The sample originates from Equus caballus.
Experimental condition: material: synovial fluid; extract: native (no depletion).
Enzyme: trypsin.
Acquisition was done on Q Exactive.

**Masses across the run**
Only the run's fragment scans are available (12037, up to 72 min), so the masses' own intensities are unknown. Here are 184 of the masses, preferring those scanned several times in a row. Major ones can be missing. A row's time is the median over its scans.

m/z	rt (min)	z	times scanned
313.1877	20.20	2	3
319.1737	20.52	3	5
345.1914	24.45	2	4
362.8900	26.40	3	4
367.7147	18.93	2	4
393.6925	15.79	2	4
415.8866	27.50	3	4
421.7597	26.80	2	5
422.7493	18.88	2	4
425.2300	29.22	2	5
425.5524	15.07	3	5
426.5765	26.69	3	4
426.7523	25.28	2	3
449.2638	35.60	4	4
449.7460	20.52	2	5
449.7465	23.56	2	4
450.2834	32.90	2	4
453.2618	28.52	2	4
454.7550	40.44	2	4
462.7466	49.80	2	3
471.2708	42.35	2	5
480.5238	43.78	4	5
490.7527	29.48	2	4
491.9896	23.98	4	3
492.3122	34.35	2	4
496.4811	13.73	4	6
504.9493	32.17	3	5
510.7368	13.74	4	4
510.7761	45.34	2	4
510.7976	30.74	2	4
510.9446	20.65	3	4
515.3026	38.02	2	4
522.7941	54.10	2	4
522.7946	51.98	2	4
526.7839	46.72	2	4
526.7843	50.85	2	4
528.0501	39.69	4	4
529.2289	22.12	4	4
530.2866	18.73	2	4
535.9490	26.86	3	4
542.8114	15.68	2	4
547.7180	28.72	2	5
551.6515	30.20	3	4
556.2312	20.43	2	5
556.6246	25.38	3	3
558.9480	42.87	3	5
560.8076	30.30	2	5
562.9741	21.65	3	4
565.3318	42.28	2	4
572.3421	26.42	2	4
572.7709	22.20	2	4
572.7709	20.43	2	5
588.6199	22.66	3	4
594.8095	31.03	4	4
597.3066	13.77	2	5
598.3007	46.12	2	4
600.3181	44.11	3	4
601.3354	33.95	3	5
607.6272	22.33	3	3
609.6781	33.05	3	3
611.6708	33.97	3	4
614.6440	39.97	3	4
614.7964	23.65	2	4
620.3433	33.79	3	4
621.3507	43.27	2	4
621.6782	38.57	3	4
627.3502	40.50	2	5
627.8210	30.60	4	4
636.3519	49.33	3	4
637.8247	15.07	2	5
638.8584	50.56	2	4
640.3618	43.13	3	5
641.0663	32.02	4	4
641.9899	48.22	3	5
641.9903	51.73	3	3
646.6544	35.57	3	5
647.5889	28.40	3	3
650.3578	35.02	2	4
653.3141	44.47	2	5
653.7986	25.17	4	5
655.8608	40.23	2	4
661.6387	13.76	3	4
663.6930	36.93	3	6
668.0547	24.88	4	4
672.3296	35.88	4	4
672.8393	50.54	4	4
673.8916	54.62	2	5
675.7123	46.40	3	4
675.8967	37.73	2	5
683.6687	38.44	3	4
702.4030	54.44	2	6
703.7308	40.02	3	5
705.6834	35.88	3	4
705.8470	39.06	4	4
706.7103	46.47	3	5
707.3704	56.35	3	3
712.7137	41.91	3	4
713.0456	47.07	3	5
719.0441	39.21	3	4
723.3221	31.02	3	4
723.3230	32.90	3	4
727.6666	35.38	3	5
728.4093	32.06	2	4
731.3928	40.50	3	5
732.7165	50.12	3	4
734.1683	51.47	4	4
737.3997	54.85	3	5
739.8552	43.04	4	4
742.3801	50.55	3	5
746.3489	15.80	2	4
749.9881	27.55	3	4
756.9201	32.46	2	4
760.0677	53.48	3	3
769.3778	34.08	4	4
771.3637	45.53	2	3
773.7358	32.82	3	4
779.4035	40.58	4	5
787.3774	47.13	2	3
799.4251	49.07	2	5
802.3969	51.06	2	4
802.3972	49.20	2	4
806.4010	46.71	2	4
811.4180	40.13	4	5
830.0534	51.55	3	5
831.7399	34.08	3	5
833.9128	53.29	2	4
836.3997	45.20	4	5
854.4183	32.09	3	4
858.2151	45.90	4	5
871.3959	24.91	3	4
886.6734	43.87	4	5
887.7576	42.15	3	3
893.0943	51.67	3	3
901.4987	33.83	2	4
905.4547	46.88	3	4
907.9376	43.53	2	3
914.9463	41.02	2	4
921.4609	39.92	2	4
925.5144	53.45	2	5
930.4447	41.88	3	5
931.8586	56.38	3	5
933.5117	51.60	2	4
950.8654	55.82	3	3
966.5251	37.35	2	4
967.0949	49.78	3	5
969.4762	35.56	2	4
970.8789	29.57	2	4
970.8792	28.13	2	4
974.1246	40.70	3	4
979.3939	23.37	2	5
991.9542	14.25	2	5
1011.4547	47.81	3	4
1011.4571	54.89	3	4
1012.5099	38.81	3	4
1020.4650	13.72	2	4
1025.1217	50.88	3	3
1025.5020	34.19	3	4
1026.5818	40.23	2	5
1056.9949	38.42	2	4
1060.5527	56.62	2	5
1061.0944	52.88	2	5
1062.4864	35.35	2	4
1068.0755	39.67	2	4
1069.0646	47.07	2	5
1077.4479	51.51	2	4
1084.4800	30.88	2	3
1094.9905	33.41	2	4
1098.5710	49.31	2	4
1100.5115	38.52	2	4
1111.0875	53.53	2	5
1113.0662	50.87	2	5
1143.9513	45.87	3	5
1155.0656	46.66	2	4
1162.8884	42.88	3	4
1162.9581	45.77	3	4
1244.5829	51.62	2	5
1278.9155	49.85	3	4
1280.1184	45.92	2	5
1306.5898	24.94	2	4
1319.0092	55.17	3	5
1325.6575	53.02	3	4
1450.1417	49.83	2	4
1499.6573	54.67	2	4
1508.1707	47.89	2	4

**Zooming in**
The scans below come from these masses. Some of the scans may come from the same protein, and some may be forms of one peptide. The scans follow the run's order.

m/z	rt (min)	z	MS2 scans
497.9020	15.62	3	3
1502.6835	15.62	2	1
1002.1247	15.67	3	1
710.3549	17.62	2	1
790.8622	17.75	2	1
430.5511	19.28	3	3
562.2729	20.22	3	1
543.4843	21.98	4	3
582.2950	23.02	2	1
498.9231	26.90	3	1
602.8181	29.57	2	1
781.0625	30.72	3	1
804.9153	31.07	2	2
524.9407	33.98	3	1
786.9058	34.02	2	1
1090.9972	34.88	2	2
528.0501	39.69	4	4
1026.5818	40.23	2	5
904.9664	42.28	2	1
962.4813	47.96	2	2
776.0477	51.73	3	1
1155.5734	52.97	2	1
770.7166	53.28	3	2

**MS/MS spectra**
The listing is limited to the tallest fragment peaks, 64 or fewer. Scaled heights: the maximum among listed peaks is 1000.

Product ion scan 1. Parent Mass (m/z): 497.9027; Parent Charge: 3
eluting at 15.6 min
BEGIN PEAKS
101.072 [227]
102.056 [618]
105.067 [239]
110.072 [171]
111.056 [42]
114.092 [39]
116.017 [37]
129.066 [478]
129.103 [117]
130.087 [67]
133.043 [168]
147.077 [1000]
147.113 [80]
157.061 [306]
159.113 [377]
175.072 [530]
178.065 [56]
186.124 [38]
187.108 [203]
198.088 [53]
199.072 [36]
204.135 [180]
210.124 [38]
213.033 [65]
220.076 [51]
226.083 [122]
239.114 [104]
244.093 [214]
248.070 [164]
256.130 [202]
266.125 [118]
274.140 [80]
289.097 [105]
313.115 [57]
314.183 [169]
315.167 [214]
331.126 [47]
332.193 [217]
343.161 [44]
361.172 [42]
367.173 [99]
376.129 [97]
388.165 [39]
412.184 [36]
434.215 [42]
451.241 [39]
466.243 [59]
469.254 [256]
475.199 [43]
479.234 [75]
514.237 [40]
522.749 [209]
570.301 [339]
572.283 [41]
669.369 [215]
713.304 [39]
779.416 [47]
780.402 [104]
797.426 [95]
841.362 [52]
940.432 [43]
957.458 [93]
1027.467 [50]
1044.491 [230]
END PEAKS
Plausible peptides:
1) SSSSVSC(cam)QVTHQGK - almost certain, 99%
From: Immmunoglobulin lambda light chain variable region (IGL, A0A0A1E6F3)
Annotation:
* 147.077 = a2+
* 175.072 = b2+
* 570.301 = y5+
* 157.061 = b2-H2O+
* 469.254 = y4+
* 1044.491 = y9+
* 101.072 = imm Q
* 332.193 = y3+
* 669.369 = y6+
* 315.167 = y3-NH3+
* 244.093 = b3-H2O+
* 522.749 = y9++
* 187.108 = y2-NH3+
* 256.130 = SSV-H2O internal
* 204.135 = y2+
* 110.072 = imm H
* 314.183 = y3-H2O+
* 133.043 = imm C(cam)
* 248.070 = SC(cam) internal
* 266.125 = HQ internal
* 129.103 = y1-H2O+
* 289.097 = C(cam)Q internal
* 239.114 = TH internal
* 780.402 = y7-NH3+
* 367.173 = THQ internal
* 376.129 = SC(cam)Q internal
* 797.426 = y7+
* 957.458 = y8+
* 274.140 = SSV internal
* 147.113 = y1+
* 479.234 = y8++
* 130.087 = y1-NH3+
* 466.243 = QVTH internal
* 220.076 = SC(cam)-CO internal
* 1027.467 = y9-NH3+
* 779.416 = y7-H2O+
* 331.126 = b4-H2O+
* 475.199 = VSC(cam)Q internal
* 940.432 = y8-NH3+
* 361.172 = SSSV internal
* 572.283 = y10++
* 514.237 = y9-NH3++
* 388.165 = C(cam)QV internal
* 451.241 = y4-H2O+
* 186.124 = y2-H2O+

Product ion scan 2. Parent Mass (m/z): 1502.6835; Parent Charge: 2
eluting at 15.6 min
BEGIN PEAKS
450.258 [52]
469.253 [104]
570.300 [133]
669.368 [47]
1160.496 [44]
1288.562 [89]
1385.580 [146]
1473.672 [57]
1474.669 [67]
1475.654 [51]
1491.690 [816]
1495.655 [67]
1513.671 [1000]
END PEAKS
Plausible peptides:
1) LEDLDNLDLEDIDTTDINLDEDILDD - about even, 50%
2) another sequence or form - about even, 50%
From: Coatomer subunit beta' (COPB2, A0A3Q2HN97), if the peptide is right
Annotation:
* 1513.671 = b13+
* 1491.690 = y13+
* 1495.655 = b13-H2O+
* 1474.669 = y13-NH3+
* 1473.672 = y13-H2O+

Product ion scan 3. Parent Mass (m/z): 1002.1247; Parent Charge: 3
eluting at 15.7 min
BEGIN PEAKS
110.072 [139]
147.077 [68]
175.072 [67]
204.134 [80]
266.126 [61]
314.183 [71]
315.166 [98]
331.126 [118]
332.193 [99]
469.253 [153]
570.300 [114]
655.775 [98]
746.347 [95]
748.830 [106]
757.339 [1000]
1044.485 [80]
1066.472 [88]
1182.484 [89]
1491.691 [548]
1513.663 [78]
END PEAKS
Plausible peptides:
1) LEDLDNLDLEDIDTTDINLDEDILDD - less likely, 30%
2) another sequence or form - more likely than not, 70%
From: Coatomer subunit beta' (COPB2, A0A3Q2HN97), if the peptide is right
Annotation:
* 1491.691 = y13+
* 1513.663 = b13+

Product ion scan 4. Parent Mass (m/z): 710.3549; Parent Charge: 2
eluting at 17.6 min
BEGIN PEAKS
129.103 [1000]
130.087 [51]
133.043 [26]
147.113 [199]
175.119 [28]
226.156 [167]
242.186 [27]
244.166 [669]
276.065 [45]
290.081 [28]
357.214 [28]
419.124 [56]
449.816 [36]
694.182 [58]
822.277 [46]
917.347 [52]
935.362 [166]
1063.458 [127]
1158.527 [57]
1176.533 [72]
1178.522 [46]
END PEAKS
Plausible peptides:
1) IKDC(cam)C(cam)EEKIPK - almost certain, 99%
From: Afamin (AFM, F7B3I5)
Annotation:
* 129.103 = y1-H2O+
* 244.166 = y2+
* 147.113 = y1+
* 226.156 = y2-H2O+
* 935.362 = b7+
* 1063.458 = b8+
* 1176.533 = b9+
* 1158.527 = b9-H2O+
* 419.124 = C(cam)EE internal
* 917.347 = b7-H2O+
* 130.087 = y1-NH3+
* 1178.522 = y9+
* 276.065 = DC(cam) internal
* 290.081 = C(cam)E internal
* 357.214 = b3+
* 242.186 = b2+
* 133.043 = imm C(cam)

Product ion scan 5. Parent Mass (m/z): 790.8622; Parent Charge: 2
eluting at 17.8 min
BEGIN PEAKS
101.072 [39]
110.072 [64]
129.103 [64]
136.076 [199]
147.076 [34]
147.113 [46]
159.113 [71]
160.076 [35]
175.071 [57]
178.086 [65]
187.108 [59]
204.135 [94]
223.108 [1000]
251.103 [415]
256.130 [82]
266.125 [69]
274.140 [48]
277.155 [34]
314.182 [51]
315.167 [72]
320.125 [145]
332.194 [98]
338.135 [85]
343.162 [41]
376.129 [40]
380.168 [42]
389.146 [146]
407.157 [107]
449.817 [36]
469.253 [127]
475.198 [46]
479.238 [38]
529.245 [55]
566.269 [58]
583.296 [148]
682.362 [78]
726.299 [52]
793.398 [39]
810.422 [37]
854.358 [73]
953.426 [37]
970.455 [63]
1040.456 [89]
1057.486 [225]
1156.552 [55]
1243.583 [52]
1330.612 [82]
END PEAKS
Plausible peptides:
1) SYSSVSC(cam)QVNHQGK - more likely than not, 75%
2) another sequence or form - less likely, 25%
Annotation:
* 223.108 = a2+
* 251.103 = b2+
* 1057.486 = y9+
* 136.076 = imm Y
* 583.296 = y5+
* 320.125 = b3-H2O+
* 469.253 = y4+
* 407.157 = b4-H2O+
* 332.194 = y3+
* 204.135 = y2+
* 1040.456 = y9-NH3+
* 338.135 = b3+
* 1330.612 = y12+
* 256.130 = SSV-H2O internal
* 682.362 = y6+
* 315.167 = y3-NH3+
* 266.125 = HQ internal
* 110.072 = imm H
* 129.103 = y1-H2O+
* 970.455 = y8+
* 187.108 = y2-NH3+
* 566.269 = y5-NH3+
* 175.071 = SS internal
* 1156.552 = y10+
* 529.245 = y9++
* 1243.583 = y11+
* 314.182 = y3-H2O+
* 274.140 = SSV internal
* 475.198 = VSC(cam)Q internal
* 147.113 = y1+
* 380.168 = NHQ internal
* 376.129 = SC(cam)Q internal
* 101.072 = imm Q
* 793.398 = y7-NH3+
* 479.238 = QVNH internal
* 810.422 = y7+
* 953.426 = y8-NH3+
* 147.076 = SS-CO internal

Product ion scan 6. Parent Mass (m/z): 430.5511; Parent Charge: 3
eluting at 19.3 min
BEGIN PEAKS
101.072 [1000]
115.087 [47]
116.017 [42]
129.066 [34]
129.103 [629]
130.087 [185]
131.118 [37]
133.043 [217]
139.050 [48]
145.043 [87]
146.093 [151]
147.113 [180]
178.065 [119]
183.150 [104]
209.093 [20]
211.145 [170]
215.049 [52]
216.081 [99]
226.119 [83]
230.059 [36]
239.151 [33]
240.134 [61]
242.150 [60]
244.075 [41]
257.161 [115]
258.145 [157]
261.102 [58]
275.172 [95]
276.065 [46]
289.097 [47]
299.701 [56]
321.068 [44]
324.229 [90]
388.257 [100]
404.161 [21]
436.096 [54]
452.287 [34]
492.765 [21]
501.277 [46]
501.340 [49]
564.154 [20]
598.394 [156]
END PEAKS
Plausible peptides:
1) (cam)-AC(cam)C(cam)DKPLLQK - highly likely, 90%
From: Albumin (ALB, P35747)
Annotation:
* 101.072 = a1+
* 129.103 = y1-H2O+
* 133.043 = imm C(cam)
* 130.087 = y1-NH3+
* 147.113 = y1+
* 211.145 = PL internal
* 258.145 = y2-NH3+
* 598.394 = y5+
* 257.161 = y2-H2O+
* 183.150 = PL-CO internal
* 388.257 = y3+
* 275.172 = y2+
* 324.229 = PLL internal
* 242.150 = LQ internal
* 261.102 = a2+
* 299.701 = y5++
* 436.096 = C(cam)C(cam)D internal
* 501.340 = y4+
* 289.097 = b2+
* 501.277 = y8++
* 276.065 = C(cam)D internal
* 321.068 = C(cam)C(cam) internal
* 452.287 = PLLQ internal
* 129.066 = b1+
* 404.161 = C(cam)DK internal
* 492.765 = y8-NH3++
* 564.154 = b4+

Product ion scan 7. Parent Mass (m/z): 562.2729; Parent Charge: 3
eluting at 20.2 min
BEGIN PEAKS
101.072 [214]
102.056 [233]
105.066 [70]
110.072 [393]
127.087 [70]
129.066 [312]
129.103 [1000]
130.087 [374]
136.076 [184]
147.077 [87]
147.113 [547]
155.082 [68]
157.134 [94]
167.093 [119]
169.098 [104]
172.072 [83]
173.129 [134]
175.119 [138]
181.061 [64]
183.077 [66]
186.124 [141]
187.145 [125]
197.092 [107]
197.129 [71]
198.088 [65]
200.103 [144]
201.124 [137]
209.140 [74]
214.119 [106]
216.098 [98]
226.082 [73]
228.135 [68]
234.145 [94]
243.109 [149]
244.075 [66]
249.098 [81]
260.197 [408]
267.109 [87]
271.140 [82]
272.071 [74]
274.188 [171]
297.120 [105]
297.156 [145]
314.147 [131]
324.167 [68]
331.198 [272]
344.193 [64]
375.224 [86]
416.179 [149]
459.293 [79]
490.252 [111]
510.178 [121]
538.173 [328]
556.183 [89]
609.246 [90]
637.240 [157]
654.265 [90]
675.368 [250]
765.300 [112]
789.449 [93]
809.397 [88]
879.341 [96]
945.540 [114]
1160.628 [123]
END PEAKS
Plausible peptides:
1) EC(cam)EHVQNLGKDDLK - highly likely, 90%
From: Afamin (AFM, F7B3I5)
Annotation:
* 129.103 = y1-H2O+
* 147.113 = y1+
* 260.197 = y2+
* 110.072 = imm H
* 130.087 = y1-NH3+
* 538.173 = b4-H2O+
* 675.368 = y6+
* 102.056 = a1+
* 101.072 = imm Q
* 637.240 = b5-H2O+
* 416.179 = GKDD internal
* 765.300 = b6-H2O+
* 490.252 = y4+
* 879.341 = b7-H2O+
* 556.183 = b4+
* 375.224 = y3+
* 272.071 = b2-H2O+
Probable co-eluting peptide: VNGAAISQGVQTTKPSK, charge 3, m/z 562.65; its peaks: b2+ 214.119, y2+ 234.145, b3+ 271.140, y3+ 331.198, y4+ 459.293, y7+ 789.449, y9+ 945.540, y11+ 1160.628

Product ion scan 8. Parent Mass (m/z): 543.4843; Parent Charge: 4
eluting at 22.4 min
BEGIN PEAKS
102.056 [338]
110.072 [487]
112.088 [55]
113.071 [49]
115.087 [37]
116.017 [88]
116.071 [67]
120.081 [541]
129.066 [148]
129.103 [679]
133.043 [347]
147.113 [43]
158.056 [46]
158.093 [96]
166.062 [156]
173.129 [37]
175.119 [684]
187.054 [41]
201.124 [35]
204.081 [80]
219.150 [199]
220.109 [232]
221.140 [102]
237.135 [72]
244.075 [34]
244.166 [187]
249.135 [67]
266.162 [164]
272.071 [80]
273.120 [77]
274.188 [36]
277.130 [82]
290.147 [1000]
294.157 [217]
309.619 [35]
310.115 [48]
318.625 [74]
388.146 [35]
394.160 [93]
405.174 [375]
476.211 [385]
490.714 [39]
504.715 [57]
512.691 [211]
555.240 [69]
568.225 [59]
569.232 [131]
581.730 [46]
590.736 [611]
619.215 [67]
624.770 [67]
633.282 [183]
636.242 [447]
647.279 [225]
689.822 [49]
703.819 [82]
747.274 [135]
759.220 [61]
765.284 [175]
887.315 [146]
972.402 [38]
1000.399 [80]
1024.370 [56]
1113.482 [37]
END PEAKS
Plausible peptides:
1) (cam)-VHKEC(cam)C(cam)HGDLLEC(cam)ADDR - about even, 45%
2) VH(cam)KEC(cam)C(cam)HGDLLEC(cam)ADDR - less likely, 15%
3) VHKEC(cam)C(cam)H(cam)GDLLEC(cam)ADDR - less likely, 10%
4) another sequence or form - less likely, 30%
Too few site-determining ions to place the modification firmly.
From: Albumin (ALB, P35747), if the peptide is right
Annotation, taking the likeliest candidate:
* 290.147 = y2+
* 175.119 = y1+
* 129.103 = a1+
* 590.736 = b9++
* 110.072 = imm H
* 636.242 = y5+
* 476.211 = y4+
* 405.174 = y3+
* 133.043 = imm C(cam)
* 102.056 = imm E
* 647.279 = b10++
* 294.157 = b2+
* 765.284 = y6+
* 266.162 = a2+
* 747.274 = y6-H2O+
* 158.093 = y1-NH3+
* 394.160 = b9+++
* 703.819 = b11++
* 273.120 = y2-NH3+
* 318.625 = y5++
* 619.215 = y5-NH3+
* 504.715 = b7++
* 112.088 = imm R-NH3
* 310.115 = y5-NH3++
* 581.730 = b9-H2O++
* 309.619 = y5-H2O++
* 388.146 = y3-NH3+

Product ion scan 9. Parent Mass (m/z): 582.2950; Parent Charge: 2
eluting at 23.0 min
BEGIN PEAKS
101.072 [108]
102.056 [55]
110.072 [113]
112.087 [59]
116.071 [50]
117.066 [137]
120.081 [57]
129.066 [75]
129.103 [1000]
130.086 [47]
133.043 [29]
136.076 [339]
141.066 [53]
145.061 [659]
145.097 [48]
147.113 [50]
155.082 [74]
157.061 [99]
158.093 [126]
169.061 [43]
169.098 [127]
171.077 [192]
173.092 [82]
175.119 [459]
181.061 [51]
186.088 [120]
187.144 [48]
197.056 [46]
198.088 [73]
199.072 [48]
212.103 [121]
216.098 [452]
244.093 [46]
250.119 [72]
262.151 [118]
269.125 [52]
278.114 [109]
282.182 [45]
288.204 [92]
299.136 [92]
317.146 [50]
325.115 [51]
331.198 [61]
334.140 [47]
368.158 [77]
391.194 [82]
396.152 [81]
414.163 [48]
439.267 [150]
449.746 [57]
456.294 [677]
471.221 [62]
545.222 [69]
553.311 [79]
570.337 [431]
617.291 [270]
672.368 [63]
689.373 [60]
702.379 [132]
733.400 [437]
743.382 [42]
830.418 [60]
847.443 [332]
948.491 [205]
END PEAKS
Plausible peptides: unassigned

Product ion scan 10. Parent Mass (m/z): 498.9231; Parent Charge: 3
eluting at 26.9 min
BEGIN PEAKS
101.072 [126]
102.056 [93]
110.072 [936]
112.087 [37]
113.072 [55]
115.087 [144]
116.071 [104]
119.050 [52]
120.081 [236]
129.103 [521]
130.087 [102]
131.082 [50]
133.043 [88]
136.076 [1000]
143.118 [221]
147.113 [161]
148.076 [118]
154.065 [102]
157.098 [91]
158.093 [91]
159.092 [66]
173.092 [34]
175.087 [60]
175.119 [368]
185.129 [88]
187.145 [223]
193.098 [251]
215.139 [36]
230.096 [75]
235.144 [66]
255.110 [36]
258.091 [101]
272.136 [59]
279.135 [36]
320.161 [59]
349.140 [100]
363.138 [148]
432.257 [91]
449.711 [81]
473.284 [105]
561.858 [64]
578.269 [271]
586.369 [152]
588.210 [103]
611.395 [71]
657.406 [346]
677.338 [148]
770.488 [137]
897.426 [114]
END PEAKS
Plausible peptides:
1) PC(cam)SENHLALALNR - almost certain, 99%
From: Albumin (ALB, P35747)
Annotation:
* 110.072 = imm H
* 175.119 = y1+
* 657.406 = y6+
* 586.369 = y5+
* 363.138 = b6++
* 770.488 = y7+
* 473.284 = y4+
* 588.210 = b5+
* 258.091 = b2+
* 102.056 = imm E
* 158.093 = y1-NH3+
* 133.043 = imm C(cam)
* 230.096 = a2+
* 272.136 = y2-NH3+
* 112.087 = imm R-NH3

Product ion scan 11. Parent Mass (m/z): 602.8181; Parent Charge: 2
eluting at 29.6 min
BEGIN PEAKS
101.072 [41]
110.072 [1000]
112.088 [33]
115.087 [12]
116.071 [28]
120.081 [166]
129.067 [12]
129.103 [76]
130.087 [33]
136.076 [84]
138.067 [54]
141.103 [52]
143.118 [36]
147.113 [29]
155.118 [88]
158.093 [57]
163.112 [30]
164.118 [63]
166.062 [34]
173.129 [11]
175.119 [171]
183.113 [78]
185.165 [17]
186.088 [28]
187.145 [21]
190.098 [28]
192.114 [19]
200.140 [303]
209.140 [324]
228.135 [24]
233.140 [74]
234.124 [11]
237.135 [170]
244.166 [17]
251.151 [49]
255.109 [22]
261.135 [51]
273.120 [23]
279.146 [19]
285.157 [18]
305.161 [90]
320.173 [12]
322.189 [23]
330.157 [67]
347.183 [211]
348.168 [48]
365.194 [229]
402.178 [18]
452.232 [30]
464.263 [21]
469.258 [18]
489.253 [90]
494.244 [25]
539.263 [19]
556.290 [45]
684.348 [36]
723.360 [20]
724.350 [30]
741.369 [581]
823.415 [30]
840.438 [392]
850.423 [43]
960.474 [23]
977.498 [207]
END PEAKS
Plausible peptides:
1) NIHVGQSFFR - almost certain, 99%
From: Inter-alpha-trypsin inhibitor heavy chain 4 (ITIH4, A0A3Q2H3F6)
Annotation:
* 110.072 = imm H
* 741.369 = y6+
* 840.438 = y7+
* 209.140 = HV-CO internal
* 200.140 = a2+
* 365.194 = b3+
* 347.183 = b3-H2O+
* 977.498 = y8+
* 175.119 = y1+
* 237.135 = HV internal
* 120.081 = imm F
* 305.161 = y2-NH3+
* 489.253 = y8++
* 158.093 = y1-NH3+
* 251.151 = IH internal
* 348.168 = b3-NH3+
* 556.290 = y4+
* 101.072 = imm Q
* 684.348 = y5+
* 112.088 = imm R-NH3
* 452.232 = y3-NH3+
* 724.350 = y6-NH3+
* 823.415 = y7-NH3+
* 186.088 = GQ internal
* 228.135 = b2+
* 960.474 = y8-NH3+
* 322.189 = y2+
* 273.120 = GQS internal
* 255.109 = GQS-H2O internal
* 464.263 = b4+
* 723.360 = y6-H2O+
* 539.263 = y4-NH3+
* 285.157 = VGQ internal
* 469.258 = y3+

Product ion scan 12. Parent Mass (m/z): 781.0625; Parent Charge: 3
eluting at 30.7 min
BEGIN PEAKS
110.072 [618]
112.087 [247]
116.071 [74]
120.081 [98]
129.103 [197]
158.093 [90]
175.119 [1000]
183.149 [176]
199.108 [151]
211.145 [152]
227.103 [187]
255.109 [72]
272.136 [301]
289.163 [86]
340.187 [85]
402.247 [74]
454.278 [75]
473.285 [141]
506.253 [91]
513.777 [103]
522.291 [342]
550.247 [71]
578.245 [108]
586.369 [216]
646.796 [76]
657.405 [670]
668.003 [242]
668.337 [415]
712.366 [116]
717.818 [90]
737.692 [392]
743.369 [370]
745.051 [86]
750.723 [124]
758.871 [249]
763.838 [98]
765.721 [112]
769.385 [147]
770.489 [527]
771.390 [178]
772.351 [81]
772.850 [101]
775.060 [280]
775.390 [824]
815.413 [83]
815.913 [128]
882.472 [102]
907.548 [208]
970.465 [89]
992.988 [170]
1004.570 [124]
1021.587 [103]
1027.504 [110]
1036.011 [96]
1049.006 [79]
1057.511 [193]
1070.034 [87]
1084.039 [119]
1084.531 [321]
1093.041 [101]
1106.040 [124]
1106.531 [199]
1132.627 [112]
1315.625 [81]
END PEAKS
Compared with scan 10, this peptide measures about 846.42 Da heavier. The peaks in common include that scan's y1+, y4+, y5+, y6+ and y7+.
Plausible peptides:
1) LPESERLPC(cam)SENHLALALNR plus a sodium ion in place of a proton (+21.982 Da), site not determined - highly likely, 90%
From: Albumin (ALB, P35747)
Annotation:
* 175.119 = y1+
* 775.390 = precursor-NH3+++
* 657.405 = y6+
* 110.072 = imm H
* 770.489 = y7+
* 668.337 = y17+++ isotope
* 743.369 = y19+++
* 272.136 = y2-NH3+
* 775.060 = precursor-H2O+++
* 758.871 = y13++
* 112.087 = imm R-NH3
* 668.003 = y17+++
* 586.369 = y5+
* 907.548 = y8+
* 1057.511 = y18-NH3++
* 227.103 = PE internal
* 183.149 = a2+
* 992.988 = y17-NH3++
* 211.145 = b2+
* 199.108 = PE-CO internal
* 473.285 = y4+
* 815.913 = y14++ isotope
* 1004.570 = y9-NH3+
* 1106.040 = y19-NH3++
* 1084.039 = b19++
* 712.366 = b6+
* 1021.587 = y9+
* 717.818 = b12++
* 158.093 = y1-NH3+
* 970.465 = b17++
* 289.163 = y2+
* 340.187 = b3+
* 815.413 = y14++
* 454.278 = y8++
* 402.247 = y3+

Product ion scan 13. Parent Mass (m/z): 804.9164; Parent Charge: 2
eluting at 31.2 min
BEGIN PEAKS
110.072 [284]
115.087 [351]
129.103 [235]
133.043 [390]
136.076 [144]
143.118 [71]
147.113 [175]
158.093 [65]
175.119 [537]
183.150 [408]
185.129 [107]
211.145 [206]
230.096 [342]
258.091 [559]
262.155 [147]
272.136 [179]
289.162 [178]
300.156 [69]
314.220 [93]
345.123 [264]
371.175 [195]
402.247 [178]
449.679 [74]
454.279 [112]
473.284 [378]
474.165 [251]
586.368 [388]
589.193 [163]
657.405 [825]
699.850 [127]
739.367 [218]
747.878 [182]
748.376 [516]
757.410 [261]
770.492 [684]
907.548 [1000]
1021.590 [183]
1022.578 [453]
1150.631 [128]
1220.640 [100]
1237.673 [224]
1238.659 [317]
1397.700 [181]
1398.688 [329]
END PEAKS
Against scan 10, the neutral mass is about 114.07 Da heavier. The peaks in common include that scan's y1+, y4+, y5+, y6+ and y7+.
Plausible peptides:
1) LPC(cam)SEN(deam)HLALALNR - more likely than not, 80%
2) another sequence or form - less likely, 20%
From: Albumin (ALB, P35747), if the peptide is right
Annotation:
* 907.548 = y8+
* 657.405 = y6+
* 770.492 = y7+
* 258.091 = PC(cam) internal
* 175.119 = y1+
* 748.376 = y13++
* 1022.578 = y9+
* 183.150 = a2+
* 133.043 = imm C(cam)
* 586.368 = y5+
* 473.284 = y4+
* 230.096 = PC(cam)-CO internal
* 1398.688 = y12+
* 1238.659 = y11+
* 110.072 = imm H
* 345.123 = PC(cam)S internal
* 474.165 = PC(cam)SE internal
* 739.367 = y13-H2O++
* 211.145 = b2+
* 371.175 = b3+
* 272.136 = y2-NH3+
* 402.247 = y3+
* 289.162 = y2+
* 589.193 = PC(cam)SEN(deam) internal
* 699.850 = y12++
* 454.279 = y8++
* 185.129 = LA internal
* 1220.640 = y11-H2O+
* 158.093 = y1-NH3+

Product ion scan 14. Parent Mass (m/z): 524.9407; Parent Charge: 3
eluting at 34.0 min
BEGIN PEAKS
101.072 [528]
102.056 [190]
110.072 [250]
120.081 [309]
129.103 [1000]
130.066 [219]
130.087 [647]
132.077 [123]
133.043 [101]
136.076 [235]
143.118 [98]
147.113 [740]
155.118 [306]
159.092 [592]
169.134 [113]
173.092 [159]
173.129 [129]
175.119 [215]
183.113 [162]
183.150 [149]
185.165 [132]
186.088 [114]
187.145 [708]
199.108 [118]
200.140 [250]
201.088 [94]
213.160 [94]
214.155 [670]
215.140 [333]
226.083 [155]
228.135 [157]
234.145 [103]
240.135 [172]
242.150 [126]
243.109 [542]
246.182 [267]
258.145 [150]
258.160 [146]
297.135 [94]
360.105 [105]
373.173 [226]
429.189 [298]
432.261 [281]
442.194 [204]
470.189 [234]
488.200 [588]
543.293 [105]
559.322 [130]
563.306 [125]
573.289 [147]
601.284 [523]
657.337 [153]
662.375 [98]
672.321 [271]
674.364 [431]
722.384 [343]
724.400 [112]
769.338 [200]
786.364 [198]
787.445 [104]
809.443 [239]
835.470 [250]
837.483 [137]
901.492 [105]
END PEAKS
Plausible peptides:
1) KEDDLANINQWVK - almost certain, 99%
From: Serpin family F member 2 (SERPINF2, A0A9L0TER8)
Annotation:
* 129.103 = y1-H2O+
* 147.113 = y1+
* 130.087 = y1-NH3+
* 159.092 = imm W
* 488.200 = b4+
* 101.072 = imm Q
* 601.284 = b5+
* 674.364 = y5+
* 429.189 = NQW internal
* 432.261 = y3+
* 672.321 = b6+
* 246.182 = y2+
* 470.189 = b4-H2O+
* 373.173 = b3+
* 769.338 = b7-NH3+
* 786.364 = b7+
* 102.056 = imm E
* 240.135 = b2-H2O+
* 657.337 = y5-NH3+
* 258.145 = b2+
* 573.289 = a5+
* 543.293 = y4-NH3+
* 360.105 = EDD internal
* 901.492 = y7+
* 787.445 = y6+

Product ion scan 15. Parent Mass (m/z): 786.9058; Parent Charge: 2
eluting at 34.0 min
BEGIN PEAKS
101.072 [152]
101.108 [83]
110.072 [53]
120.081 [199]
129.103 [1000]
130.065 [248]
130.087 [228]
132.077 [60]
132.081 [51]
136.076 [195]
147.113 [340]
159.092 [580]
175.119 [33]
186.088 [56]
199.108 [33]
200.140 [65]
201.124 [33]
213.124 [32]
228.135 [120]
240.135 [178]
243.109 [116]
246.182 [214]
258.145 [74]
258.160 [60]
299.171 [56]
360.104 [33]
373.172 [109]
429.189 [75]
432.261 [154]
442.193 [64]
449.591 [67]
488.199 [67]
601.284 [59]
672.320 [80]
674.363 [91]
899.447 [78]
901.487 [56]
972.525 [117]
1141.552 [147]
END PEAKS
The same neutral mass as scan 14, in a different charge state and at about the same time. The peaks in common include scan 14's b4+, b5+, b6+, y1+, y2+, y3+, y5+ and y7+.
Plausible peptides:
1) KEDDLANINQWVK - almost certain, 99%
From: Serpin family F member 2 (SERPINF2, A0A9L0TER8)
Annotation:
* 129.103 = y1-H2O+
* 159.092 = imm W
* 147.113 = y1+
* 130.087 = y1-NH3+
* 246.182 = y2+
* 240.135 = b2-H2O+
* 432.261 = y3+
* 101.072 = imm Q
* 1141.552 = b10+
* 228.135 = NI internal
* 972.525 = y8+
* 243.109 = NQ internal
* 373.172 = b3+
* 674.363 = y5+
* 101.108 = a1+
* 672.320 = b6+
* 899.447 = b8+
* 429.189 = NQW internal
* 258.145 = b2+
* 488.199 = b4+
* 200.140 = NI-CO internal
* 601.284 = b5+
* 299.171 = LAN internal
* 901.487 = y7+
* 186.088 = AN internal
* 360.104 = EDD internal

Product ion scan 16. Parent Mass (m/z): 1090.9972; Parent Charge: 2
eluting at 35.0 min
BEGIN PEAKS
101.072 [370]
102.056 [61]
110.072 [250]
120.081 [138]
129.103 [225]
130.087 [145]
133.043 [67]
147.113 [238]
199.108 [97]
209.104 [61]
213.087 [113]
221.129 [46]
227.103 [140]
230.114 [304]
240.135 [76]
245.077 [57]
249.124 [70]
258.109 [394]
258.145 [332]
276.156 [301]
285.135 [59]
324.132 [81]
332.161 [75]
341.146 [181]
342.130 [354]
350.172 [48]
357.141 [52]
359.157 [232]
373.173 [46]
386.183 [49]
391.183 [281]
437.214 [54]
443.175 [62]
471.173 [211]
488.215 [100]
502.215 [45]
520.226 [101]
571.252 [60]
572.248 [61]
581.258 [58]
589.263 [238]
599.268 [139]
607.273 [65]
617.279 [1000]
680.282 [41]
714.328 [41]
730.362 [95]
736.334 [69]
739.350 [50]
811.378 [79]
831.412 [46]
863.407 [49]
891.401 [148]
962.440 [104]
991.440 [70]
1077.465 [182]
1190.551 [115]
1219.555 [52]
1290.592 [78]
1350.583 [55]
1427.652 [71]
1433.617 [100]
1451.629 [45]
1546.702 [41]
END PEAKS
Plausible peptides:
1) (cam)-AETFTFHADIC(cam)TLPEDEK - about even, 55%
2) AE(cam)TFTFHADIC(cam)TLPEDEK - less likely, 15%
3) another sequence or form - less likely, 30%
Too few site-determining ions to place the modification firmly.
From: Albumin (ALB, P35747), if the peptide is right
Annotation, taking the likeliest candidate:
* 617.279 = y5+
* 258.109 = b2+
* 101.072 = a1+
* 342.130 = PED internal
* 258.145 = y2-H2O+
* 230.114 = a2+
* 276.156 = y2+
* 391.183 = y3+
* 110.072 = imm H
* 589.263 = b5-H2O+
* 147.113 = y1+
* 359.157 = b3+
* 129.103 = y1-H2O+
* 471.173 = PEDE internal
* 1077.465 = b9+
* 341.146 = b3-H2O+
* 891.401 = b7+
* 130.087 = y1-NH3+
* 227.103 = PE internal
* 599.268 = y5-H2O+
* 120.081 = imm F
* 1190.551 = b10+
* 962.440 = b8+
* 520.226 = y4+
* 1433.617 = b12-H2O+
* 488.215 = b4-H2O+
* 199.108 = PE-CO internal
* 730.362 = y6+
* 324.132 = HAD internal
* 1290.592 = y11+
* 332.161 = TFT-H2O internal
* 1427.652 = y12+
* 991.440 = y8+
* 249.124 = TF internal
* 736.334 = b6-H2O+
* 133.043 = imm C(cam)
* 607.273 = b5+
* 102.056 = imm E
* 209.104 = HA internal
* 285.135 = FH internal
* 245.077 = ED internal
* 1350.583 = b11+
* 437.214 = HADI internal
* 1219.555 = y10+
* 386.183 = TFH internal
* 863.407 = a7+
* 350.172 = TFT internal
* 373.173 = y3-H2O+
* 221.129 = TF-CO internal
* 831.412 = y7+
* 502.215 = y4-H2O+
* 1451.629 = b12+
* 1546.702 = b13-H2O+
* 714.328 = y12++

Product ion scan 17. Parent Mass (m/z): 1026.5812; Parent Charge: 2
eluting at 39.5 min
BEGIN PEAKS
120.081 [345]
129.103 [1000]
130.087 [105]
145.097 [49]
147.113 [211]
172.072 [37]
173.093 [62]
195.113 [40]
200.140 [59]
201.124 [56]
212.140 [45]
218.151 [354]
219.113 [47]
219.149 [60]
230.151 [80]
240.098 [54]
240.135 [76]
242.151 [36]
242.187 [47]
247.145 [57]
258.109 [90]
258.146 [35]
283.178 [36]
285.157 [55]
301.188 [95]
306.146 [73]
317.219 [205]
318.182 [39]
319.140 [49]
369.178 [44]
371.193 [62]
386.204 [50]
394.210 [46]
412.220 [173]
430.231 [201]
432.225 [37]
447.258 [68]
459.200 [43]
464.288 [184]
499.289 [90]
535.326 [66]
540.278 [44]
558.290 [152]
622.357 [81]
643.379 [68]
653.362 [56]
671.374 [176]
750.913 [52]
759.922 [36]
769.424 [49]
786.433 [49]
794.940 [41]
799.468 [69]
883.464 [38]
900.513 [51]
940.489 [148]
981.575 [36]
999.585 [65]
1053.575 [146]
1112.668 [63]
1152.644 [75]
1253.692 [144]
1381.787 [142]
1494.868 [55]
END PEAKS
Plausible peptides:
1) ATKEQLKTVLGNFSAFVAK - almost certain, 99%
From: Albumin (ALB, P35747)
Annotation:
* 129.103 = y1-H2O+
* 218.151 = y2+
* 120.081 = imm F
* 147.113 = y1+
* 317.219 = y3+
* 430.231 = b4+
* 464.288 = y4+
* 671.374 = b6+
* 412.220 = b4-H2O+
* 558.290 = b5+
* 940.489 = y9+
* 1053.575 = y10+
* 1253.692 = y12+
* 1381.787 = y13+
* 130.087 = y1-NH3+
* 301.188 = b3+
* 499.289 = KEQL internal
* 258.109 = EQ internal
* 622.357 = y6+
* 230.151 = TK internal
* 240.135 = KE-H2O internal
* 1152.644 = y11+
* 306.146 = FSA internal
* 799.468 = b7+
* 643.379 = a6+
* 447.258 = y4-NH3+
* 535.326 = y5+
* 999.585 = b9+
* 1112.668 = b10+
* 371.193 = EQL internal
* 173.093 = b2+
* 219.149 = FV-CO internal
* 200.140 = y2-H2O+
* 247.145 = FV internal
* 201.124 = y2-NH3+
* 653.362 = b6-H2O+
* 285.157 = LGN internal
* 1494.868 = y14+
* 240.098 = EQ-H2O internal
* 750.913 = b14-NH3++
* 900.513 = b8+
* 386.204 = KEQ internal
* 319.140 = GNF internal
* 786.433 = b15-NH3++
* 769.424 = y7+
* 145.097 = a2+
* 242.187 = LK internal
* 219.113 = AF internal
* 212.140 = TK-H2O internal
* 540.278 = b5-H2O+
* 794.940 = b15++
* 318.182 = AFV internal
* 883.464 = y8+
* 172.072 = GN internal
* 432.225 = LGNF internal
* 283.178 = b3-H2O+
* 981.575 = b9-H2O+
* 242.151 = QL internal
* 258.146 = KE internal

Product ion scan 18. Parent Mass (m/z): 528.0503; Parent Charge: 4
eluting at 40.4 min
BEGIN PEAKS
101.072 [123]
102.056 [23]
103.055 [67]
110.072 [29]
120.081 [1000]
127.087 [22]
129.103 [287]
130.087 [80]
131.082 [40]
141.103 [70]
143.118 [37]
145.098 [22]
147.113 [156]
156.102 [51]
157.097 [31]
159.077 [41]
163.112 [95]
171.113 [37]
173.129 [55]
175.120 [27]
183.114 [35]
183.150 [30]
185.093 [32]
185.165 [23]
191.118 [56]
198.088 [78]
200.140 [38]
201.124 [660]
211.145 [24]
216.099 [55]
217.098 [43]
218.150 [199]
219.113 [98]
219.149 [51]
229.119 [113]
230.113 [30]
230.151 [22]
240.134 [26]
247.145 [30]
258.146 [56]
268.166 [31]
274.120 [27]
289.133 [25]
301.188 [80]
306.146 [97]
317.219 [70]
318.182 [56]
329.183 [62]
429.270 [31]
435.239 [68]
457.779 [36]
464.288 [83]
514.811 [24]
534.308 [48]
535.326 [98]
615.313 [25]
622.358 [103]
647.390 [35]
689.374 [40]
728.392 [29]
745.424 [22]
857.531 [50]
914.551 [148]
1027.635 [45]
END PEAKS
Compared with scan 17, the neutral mass is about 57.02 Da heavier. The peaks in common include scan 17's y1+, y2+, y3+, y4+, y5+ and y6+. Shifted by that mass: scan 17's b2+ to 230.113, b5+ to 615.313, b6+ to 728.392.
Plausible peptides:
1) (cam)-ATKEQLKTVLGNFSAFVAK - more likely than not, 70%
2) another sequence or form - less likely, 30%
From: Albumin (ALB, P35747), if the peptide is right
Annotation:
* 120.081 = imm F
* 201.124 = y2-NH3+
* 129.103 = y1-H2O+
* 218.150 = y2+
* 147.113 = y1+
* 101.072 = a1+
* 622.358 = y6+
* 535.326 = y5+
* 219.113 = AF internal
* 306.146 = FSA internal
* 464.288 = y4+
* 130.087 = y1-NH3+
* 317.219 = y3+
* 191.118 = AF-CO internal
* 318.182 = AFV internal
* 258.146 = KE internal
* 219.149 = FV-CO internal
* 159.077 = SA internal
* 131.082 = SA-CO internal
* 200.140 = y2-H2O+
* 171.113 = LG internal
* 143.118 = LG-CO internal
* 268.166 = y5++
* 247.145 = FV internal
* 230.113 = b2+
* 728.392 = b6+
* 240.134 = KE-H2O internal
* 615.313 = b5+
* 102.056 = imm E
* 230.151 = TK internal

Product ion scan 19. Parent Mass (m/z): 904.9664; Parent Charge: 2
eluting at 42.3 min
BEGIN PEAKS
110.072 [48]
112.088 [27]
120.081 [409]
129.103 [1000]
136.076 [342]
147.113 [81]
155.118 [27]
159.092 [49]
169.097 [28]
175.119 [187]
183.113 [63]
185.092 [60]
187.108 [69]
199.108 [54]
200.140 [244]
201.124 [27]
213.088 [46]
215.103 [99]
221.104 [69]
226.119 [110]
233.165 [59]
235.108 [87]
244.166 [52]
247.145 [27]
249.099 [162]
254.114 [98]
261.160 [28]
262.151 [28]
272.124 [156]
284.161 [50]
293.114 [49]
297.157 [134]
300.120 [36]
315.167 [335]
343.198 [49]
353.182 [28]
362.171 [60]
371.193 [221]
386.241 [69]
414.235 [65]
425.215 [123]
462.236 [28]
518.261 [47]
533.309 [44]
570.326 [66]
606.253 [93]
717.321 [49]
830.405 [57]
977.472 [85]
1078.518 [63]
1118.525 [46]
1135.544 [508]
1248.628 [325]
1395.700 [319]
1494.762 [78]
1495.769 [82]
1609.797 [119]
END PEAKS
Plausible peptides:
1) AKDVFLGTFLYEYSR - almost certain, 99%
From: Albumin (ALB, P35747)
Annotation:
* 1135.544 = y9+
* 120.081 = imm F
* 136.076 = imm Y
* 315.167 = b3+
* 1248.628 = y10+
* 1395.700 = y11+
* 200.140 = b2+
* 175.119 = y1+
* 297.157 = b3-H2O+
* 425.215 = y3+
* 1609.797 = y13+
* 215.103 = DV internal
* 977.472 = y7+
* 1495.769 = y12+ isotope
* 1494.762 = y12+
* 187.108 = DV-CO internal
* 386.241 = a4+
* 414.235 = b4+
* 183.113 = b2-NH3+
* 1078.518 = y8+
* 362.171 = DVF internal
* 233.165 = FL-CO internal
* 830.405 = y6+
* 717.321 = y5+
* 343.198 = KDV internal
* 293.114 = YE internal
* 1118.525 = y9-NH3+
* 261.160 = FL internal
* 262.151 = y2+
* 247.145 = VF internal
* 112.088 = imm R-NH3

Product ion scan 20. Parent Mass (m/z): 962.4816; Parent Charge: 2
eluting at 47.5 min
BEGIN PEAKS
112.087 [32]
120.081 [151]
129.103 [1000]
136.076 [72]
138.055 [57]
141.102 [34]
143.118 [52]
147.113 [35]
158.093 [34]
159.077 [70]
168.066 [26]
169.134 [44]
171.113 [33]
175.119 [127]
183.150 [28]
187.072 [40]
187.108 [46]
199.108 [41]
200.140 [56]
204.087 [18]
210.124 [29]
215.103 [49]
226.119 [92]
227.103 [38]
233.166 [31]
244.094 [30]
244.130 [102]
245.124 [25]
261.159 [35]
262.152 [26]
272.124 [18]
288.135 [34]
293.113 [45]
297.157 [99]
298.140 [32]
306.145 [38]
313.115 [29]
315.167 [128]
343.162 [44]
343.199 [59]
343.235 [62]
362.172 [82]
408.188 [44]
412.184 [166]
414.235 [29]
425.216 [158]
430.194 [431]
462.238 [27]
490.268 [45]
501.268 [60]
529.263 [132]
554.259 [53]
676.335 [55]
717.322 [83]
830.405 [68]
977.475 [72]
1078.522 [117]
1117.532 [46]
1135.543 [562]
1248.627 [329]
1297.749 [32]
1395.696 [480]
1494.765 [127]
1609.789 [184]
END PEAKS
Compared with scan 19, the neutral mass is about 115.03 Da heavier. The peaks in common include scan 19's y6+, y7+, y8+, y9+, y10+, y11+, y12+ and y13+. Shifted by that mass: scan 19's b2+ to 315.167 (b3+ here), b3+ to 430.194 (b4+ here), b4+ to 529.263 (b5+ here).
Plausible peptides:
1) DAKDVFLGTFLYEYSR - almost certain, 99%
From: Albumin (ALB, P35747)
Annotation:
* 1135.543 = y9+
* 1395.696 = y11+
* 430.194 = b4+
* 1248.627 = y10+
* 1609.789 = y13+
* 412.184 = b4-H2O+
* 425.216 = y3+
* 120.081 = imm F
* 529.263 = b5+
* 315.167 = b3+
* 1494.765 = y12+
* 175.119 = y1+
* 1078.522 = y8+
* 244.130 = KD internal
* 297.157 = b3-H2O+
* 717.322 = y5+
* 362.172 = DVF internal
* 977.475 = y7+
* 136.076 = imm Y
* 159.077 = a2+
* 830.405 = y6+
* 501.268 = a5+
* 343.199 = KDV internal
* 200.140 = AK internal
* 676.335 = b6+
* 554.259 = y4+
* 143.118 = LG-CO internal
* 215.103 = DV internal
* 187.108 = DV-CO internal
* 1117.532 = y9-H2O+
* 293.113 = YE internal
* 490.268 = KDVF internal
* 408.188 = y3-NH3+
* 187.072 = b2+
* 306.145 = GTF internal
* 261.159 = FL internal
* 158.093 = y1-NH3+
* 288.135 = GTF-H2O internal
* 171.113 = LG internal
* 112.087 = imm R-NH3
* 298.140 = b3-NH3+
* 233.166 = FL-CO internal
* 414.235 = AKDV internal
* 262.152 = y2+
* 245.124 = y2-NH3+

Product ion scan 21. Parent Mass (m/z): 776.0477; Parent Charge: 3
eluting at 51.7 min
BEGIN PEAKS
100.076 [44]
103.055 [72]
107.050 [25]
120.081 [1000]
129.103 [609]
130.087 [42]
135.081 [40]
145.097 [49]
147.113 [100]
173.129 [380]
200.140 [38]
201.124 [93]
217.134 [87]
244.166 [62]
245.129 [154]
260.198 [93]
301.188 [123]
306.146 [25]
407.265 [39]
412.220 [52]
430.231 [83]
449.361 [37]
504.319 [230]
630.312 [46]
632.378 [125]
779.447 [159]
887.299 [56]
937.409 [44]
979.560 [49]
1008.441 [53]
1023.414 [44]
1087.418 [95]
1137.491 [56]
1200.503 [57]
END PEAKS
Plausible peptides:
1) TVM(ox)WDHGDELFSLFGAPFLK - almost certain, 98%
From: Carboxylic ester hydrolase (LOC100050685, A0A9L0SFT5)
Annotation:
* 120.081 = imm F
* 129.103 = y1-H2O+
* 173.129 = a2+
* 504.319 = y4+
* 779.447 = y7+
* 245.129 = PF internal
* 632.378 = y6+
* 147.113 = y1+
* 1087.418 = b9+
* 201.124 = b2+
* 260.198 = y2+
* 217.134 = PF-CO internal
* 1200.503 = b10+
* 979.560 = y9+
* 1023.414 = b9-CH4SO+
* 130.087 = y1-NH3+
* 407.265 = y3+

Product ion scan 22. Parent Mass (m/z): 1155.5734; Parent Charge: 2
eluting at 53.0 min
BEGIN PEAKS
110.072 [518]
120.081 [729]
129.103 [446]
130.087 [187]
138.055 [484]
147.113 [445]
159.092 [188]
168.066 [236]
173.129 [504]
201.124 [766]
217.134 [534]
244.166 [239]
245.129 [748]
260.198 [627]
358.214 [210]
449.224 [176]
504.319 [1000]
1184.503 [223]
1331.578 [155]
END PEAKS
Compared with scan 21, the neutral mass is about 15.99 Da lighter. The peaks in common include scan 21's b2+, y1+, y2+ and y4+. Moved by the same mass: scan 21's b10+ to 1184.503.
Plausible peptides:
1) TVMWDHGDELFSLFGAPFLK - highly likely, 90%
From: Carboxylic ester hydrolase (LOC100050685, A0A9L0SFT5)
Annotation:
* 504.319 = y4+
* 201.124 = b2+
* 245.129 = PF internal
* 120.081 = imm F
* 260.198 = y2+
* 217.134 = PF-CO internal
* 110.072 = imm H
* 173.129 = a2+
* 129.103 = y1-H2O+
* 147.113 = y1+
* 1184.503 = b10+
* 358.214 = PFL internal
* 159.092 = imm W
* 130.087 = y1-NH3+
* 1331.578 = b11+

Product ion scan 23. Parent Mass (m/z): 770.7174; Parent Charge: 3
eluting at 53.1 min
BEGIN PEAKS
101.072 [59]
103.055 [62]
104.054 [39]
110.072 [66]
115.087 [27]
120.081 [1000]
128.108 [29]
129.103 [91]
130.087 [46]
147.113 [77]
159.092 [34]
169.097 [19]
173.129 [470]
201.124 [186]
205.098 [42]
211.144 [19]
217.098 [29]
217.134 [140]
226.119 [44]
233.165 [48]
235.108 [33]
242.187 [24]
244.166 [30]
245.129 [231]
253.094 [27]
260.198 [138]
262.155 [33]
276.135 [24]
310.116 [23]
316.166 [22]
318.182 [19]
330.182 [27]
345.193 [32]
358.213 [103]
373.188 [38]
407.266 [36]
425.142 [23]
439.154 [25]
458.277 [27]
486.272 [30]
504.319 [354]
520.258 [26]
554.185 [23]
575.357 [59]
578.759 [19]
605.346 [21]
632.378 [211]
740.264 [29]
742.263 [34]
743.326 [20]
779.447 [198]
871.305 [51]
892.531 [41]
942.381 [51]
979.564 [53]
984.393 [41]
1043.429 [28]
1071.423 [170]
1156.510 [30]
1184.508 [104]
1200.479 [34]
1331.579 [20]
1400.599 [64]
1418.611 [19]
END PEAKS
Same neutral mass as scan 22, in a different charge state and at about the same time. Shared peaks include scan 22's b2+, b10+, b11+, y1+, y2+ and y4+.
Plausible peptides:
1) TVMWDHGDELFSLFGAPFLK - almost certain, 99%
From: Carboxylic ester hydrolase (LOC100050685, A0A9L0SFT5)
Annotation:
* 120.081 = imm F
* 173.129 = a2+
* 504.319 = y4+
* 245.129 = PF internal
* 632.378 = y6+
* 779.447 = y7+
* 201.124 = b2+
* 1071.423 = b9+
* 217.134 = PF-CO internal
* 260.198 = y2+
* 1184.508 = b10+
* 358.213 = PFL internal
* 129.103 = y1-H2O+
* 147.113 = y1+
* 110.072 = imm H
* 1400.599 = b12-H2O+
* 575.357 = y5+
* 979.564 = y9+
* 942.381 = b8+
* 130.087 = y1-NH3+
* 226.119 = GAP internal
* 205.098 = FG internal
* 892.531 = y8+
* 104.054 = imm M
* 373.188 = FGAP internal
* 407.266 = y3+
* 159.092 = imm W
* 235.108 = FS internal
* 1156.510 = a10+
* 217.098 = FS-H2O internal
* 1043.429 = a9+
* 253.094 = DH internal
* 242.187 = y2-H2O+
* 276.135 = FGA internal
* 310.116 = DHG internal
* 425.142 = DHGD internal
* 316.166 = APF internal
* 1331.579 = b11+
* 1418.611 = b12+
* 169.097 = AP internal
* 318.182 = LFG internal

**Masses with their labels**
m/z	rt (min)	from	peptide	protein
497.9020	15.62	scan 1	SSSSVSC(cam)QVTHQGK	IGL
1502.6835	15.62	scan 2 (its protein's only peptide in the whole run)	LEDLDNLDLEDIDTTDINLDEDILDD (uncertain)	COPB2, if the peptide is right (rests on one peptide)
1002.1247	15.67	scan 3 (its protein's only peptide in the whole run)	LEDLDNLDLEDIDTTDINLDEDILDD (only a guess)	COPB2, if the peptide is right (rests on one peptide)
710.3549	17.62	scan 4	IKDC(cam)C(cam)EEKIPK	AFM
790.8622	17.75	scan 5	SYSSVSC(cam)QVNHQGK (uncertain)	-
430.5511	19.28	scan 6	(cam)-AC(cam)C(cam)DKPLLQK	ALB
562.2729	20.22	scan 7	EC(cam)EHVQNLGKDDLK	AFM
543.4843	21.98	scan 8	(cam)-VHKEC(cam)C(cam)HGDLLEC(cam)ADDR (only a guess)	ALB, if the peptide is right
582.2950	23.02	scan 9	no label	-
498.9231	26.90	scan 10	PC(cam)SENHLALALNR	ALB
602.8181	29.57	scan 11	NIHVGQSFFR	ITIH4
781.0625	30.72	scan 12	LPESERLPC(cam)SENHLALALNR, carrying a sodium ion in place of a proton (+21.982 Da) at an undetermined site	ALB
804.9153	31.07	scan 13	LPC(cam)SEN(deam)HLALALNR (uncertain)	ALB, if the peptide is right
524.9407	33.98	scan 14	KEDDLANINQWVK	SERPINF2
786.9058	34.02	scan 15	KEDDLANINQWVK	SERPINF2
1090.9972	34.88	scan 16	(cam)-AETFTFHADIC(cam)TLPEDEK (uncertain)	ALB, if the peptide is right
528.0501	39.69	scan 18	(cam)-ATKEQLKTVLGNFSAFVAK (uncertain)	ALB, if the peptide is right
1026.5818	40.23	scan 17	ATKEQLKTVLGNFSAFVAK	ALB
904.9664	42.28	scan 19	AKDVFLGTFLYEYSR	ALB
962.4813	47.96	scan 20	DAKDVFLGTFLYEYSR	ALB
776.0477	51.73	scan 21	TVM(ox)WDHGDELFSLFGAPFLK	Carboxylic ester hydrolase (A0A9L0SFT5)
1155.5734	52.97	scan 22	TVMWDHGDELFSLFGAPFLK	Carboxylic ester hydrolase (A0A9L0SFT5)
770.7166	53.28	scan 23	TVMWDHGDELFSLFGAPFLK	Carboxylic ester hydrolase (A0A9L0SFT5)

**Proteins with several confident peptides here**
- Scans 4 and 7: 2 peptides of Afamin (AFM, F7B3I5). These scans cover residues 299-309 and 415-428 of its 604 residues.
- Scans 6, 10, 12, 17, 19 and 20: 6 peptides of Albumin (ALB, P35747). These scans cover residues 300-309, 344-359, 463-482 and 562-580 of its 607 residues. Scans 8, 13, 16 and 18 may belong here too.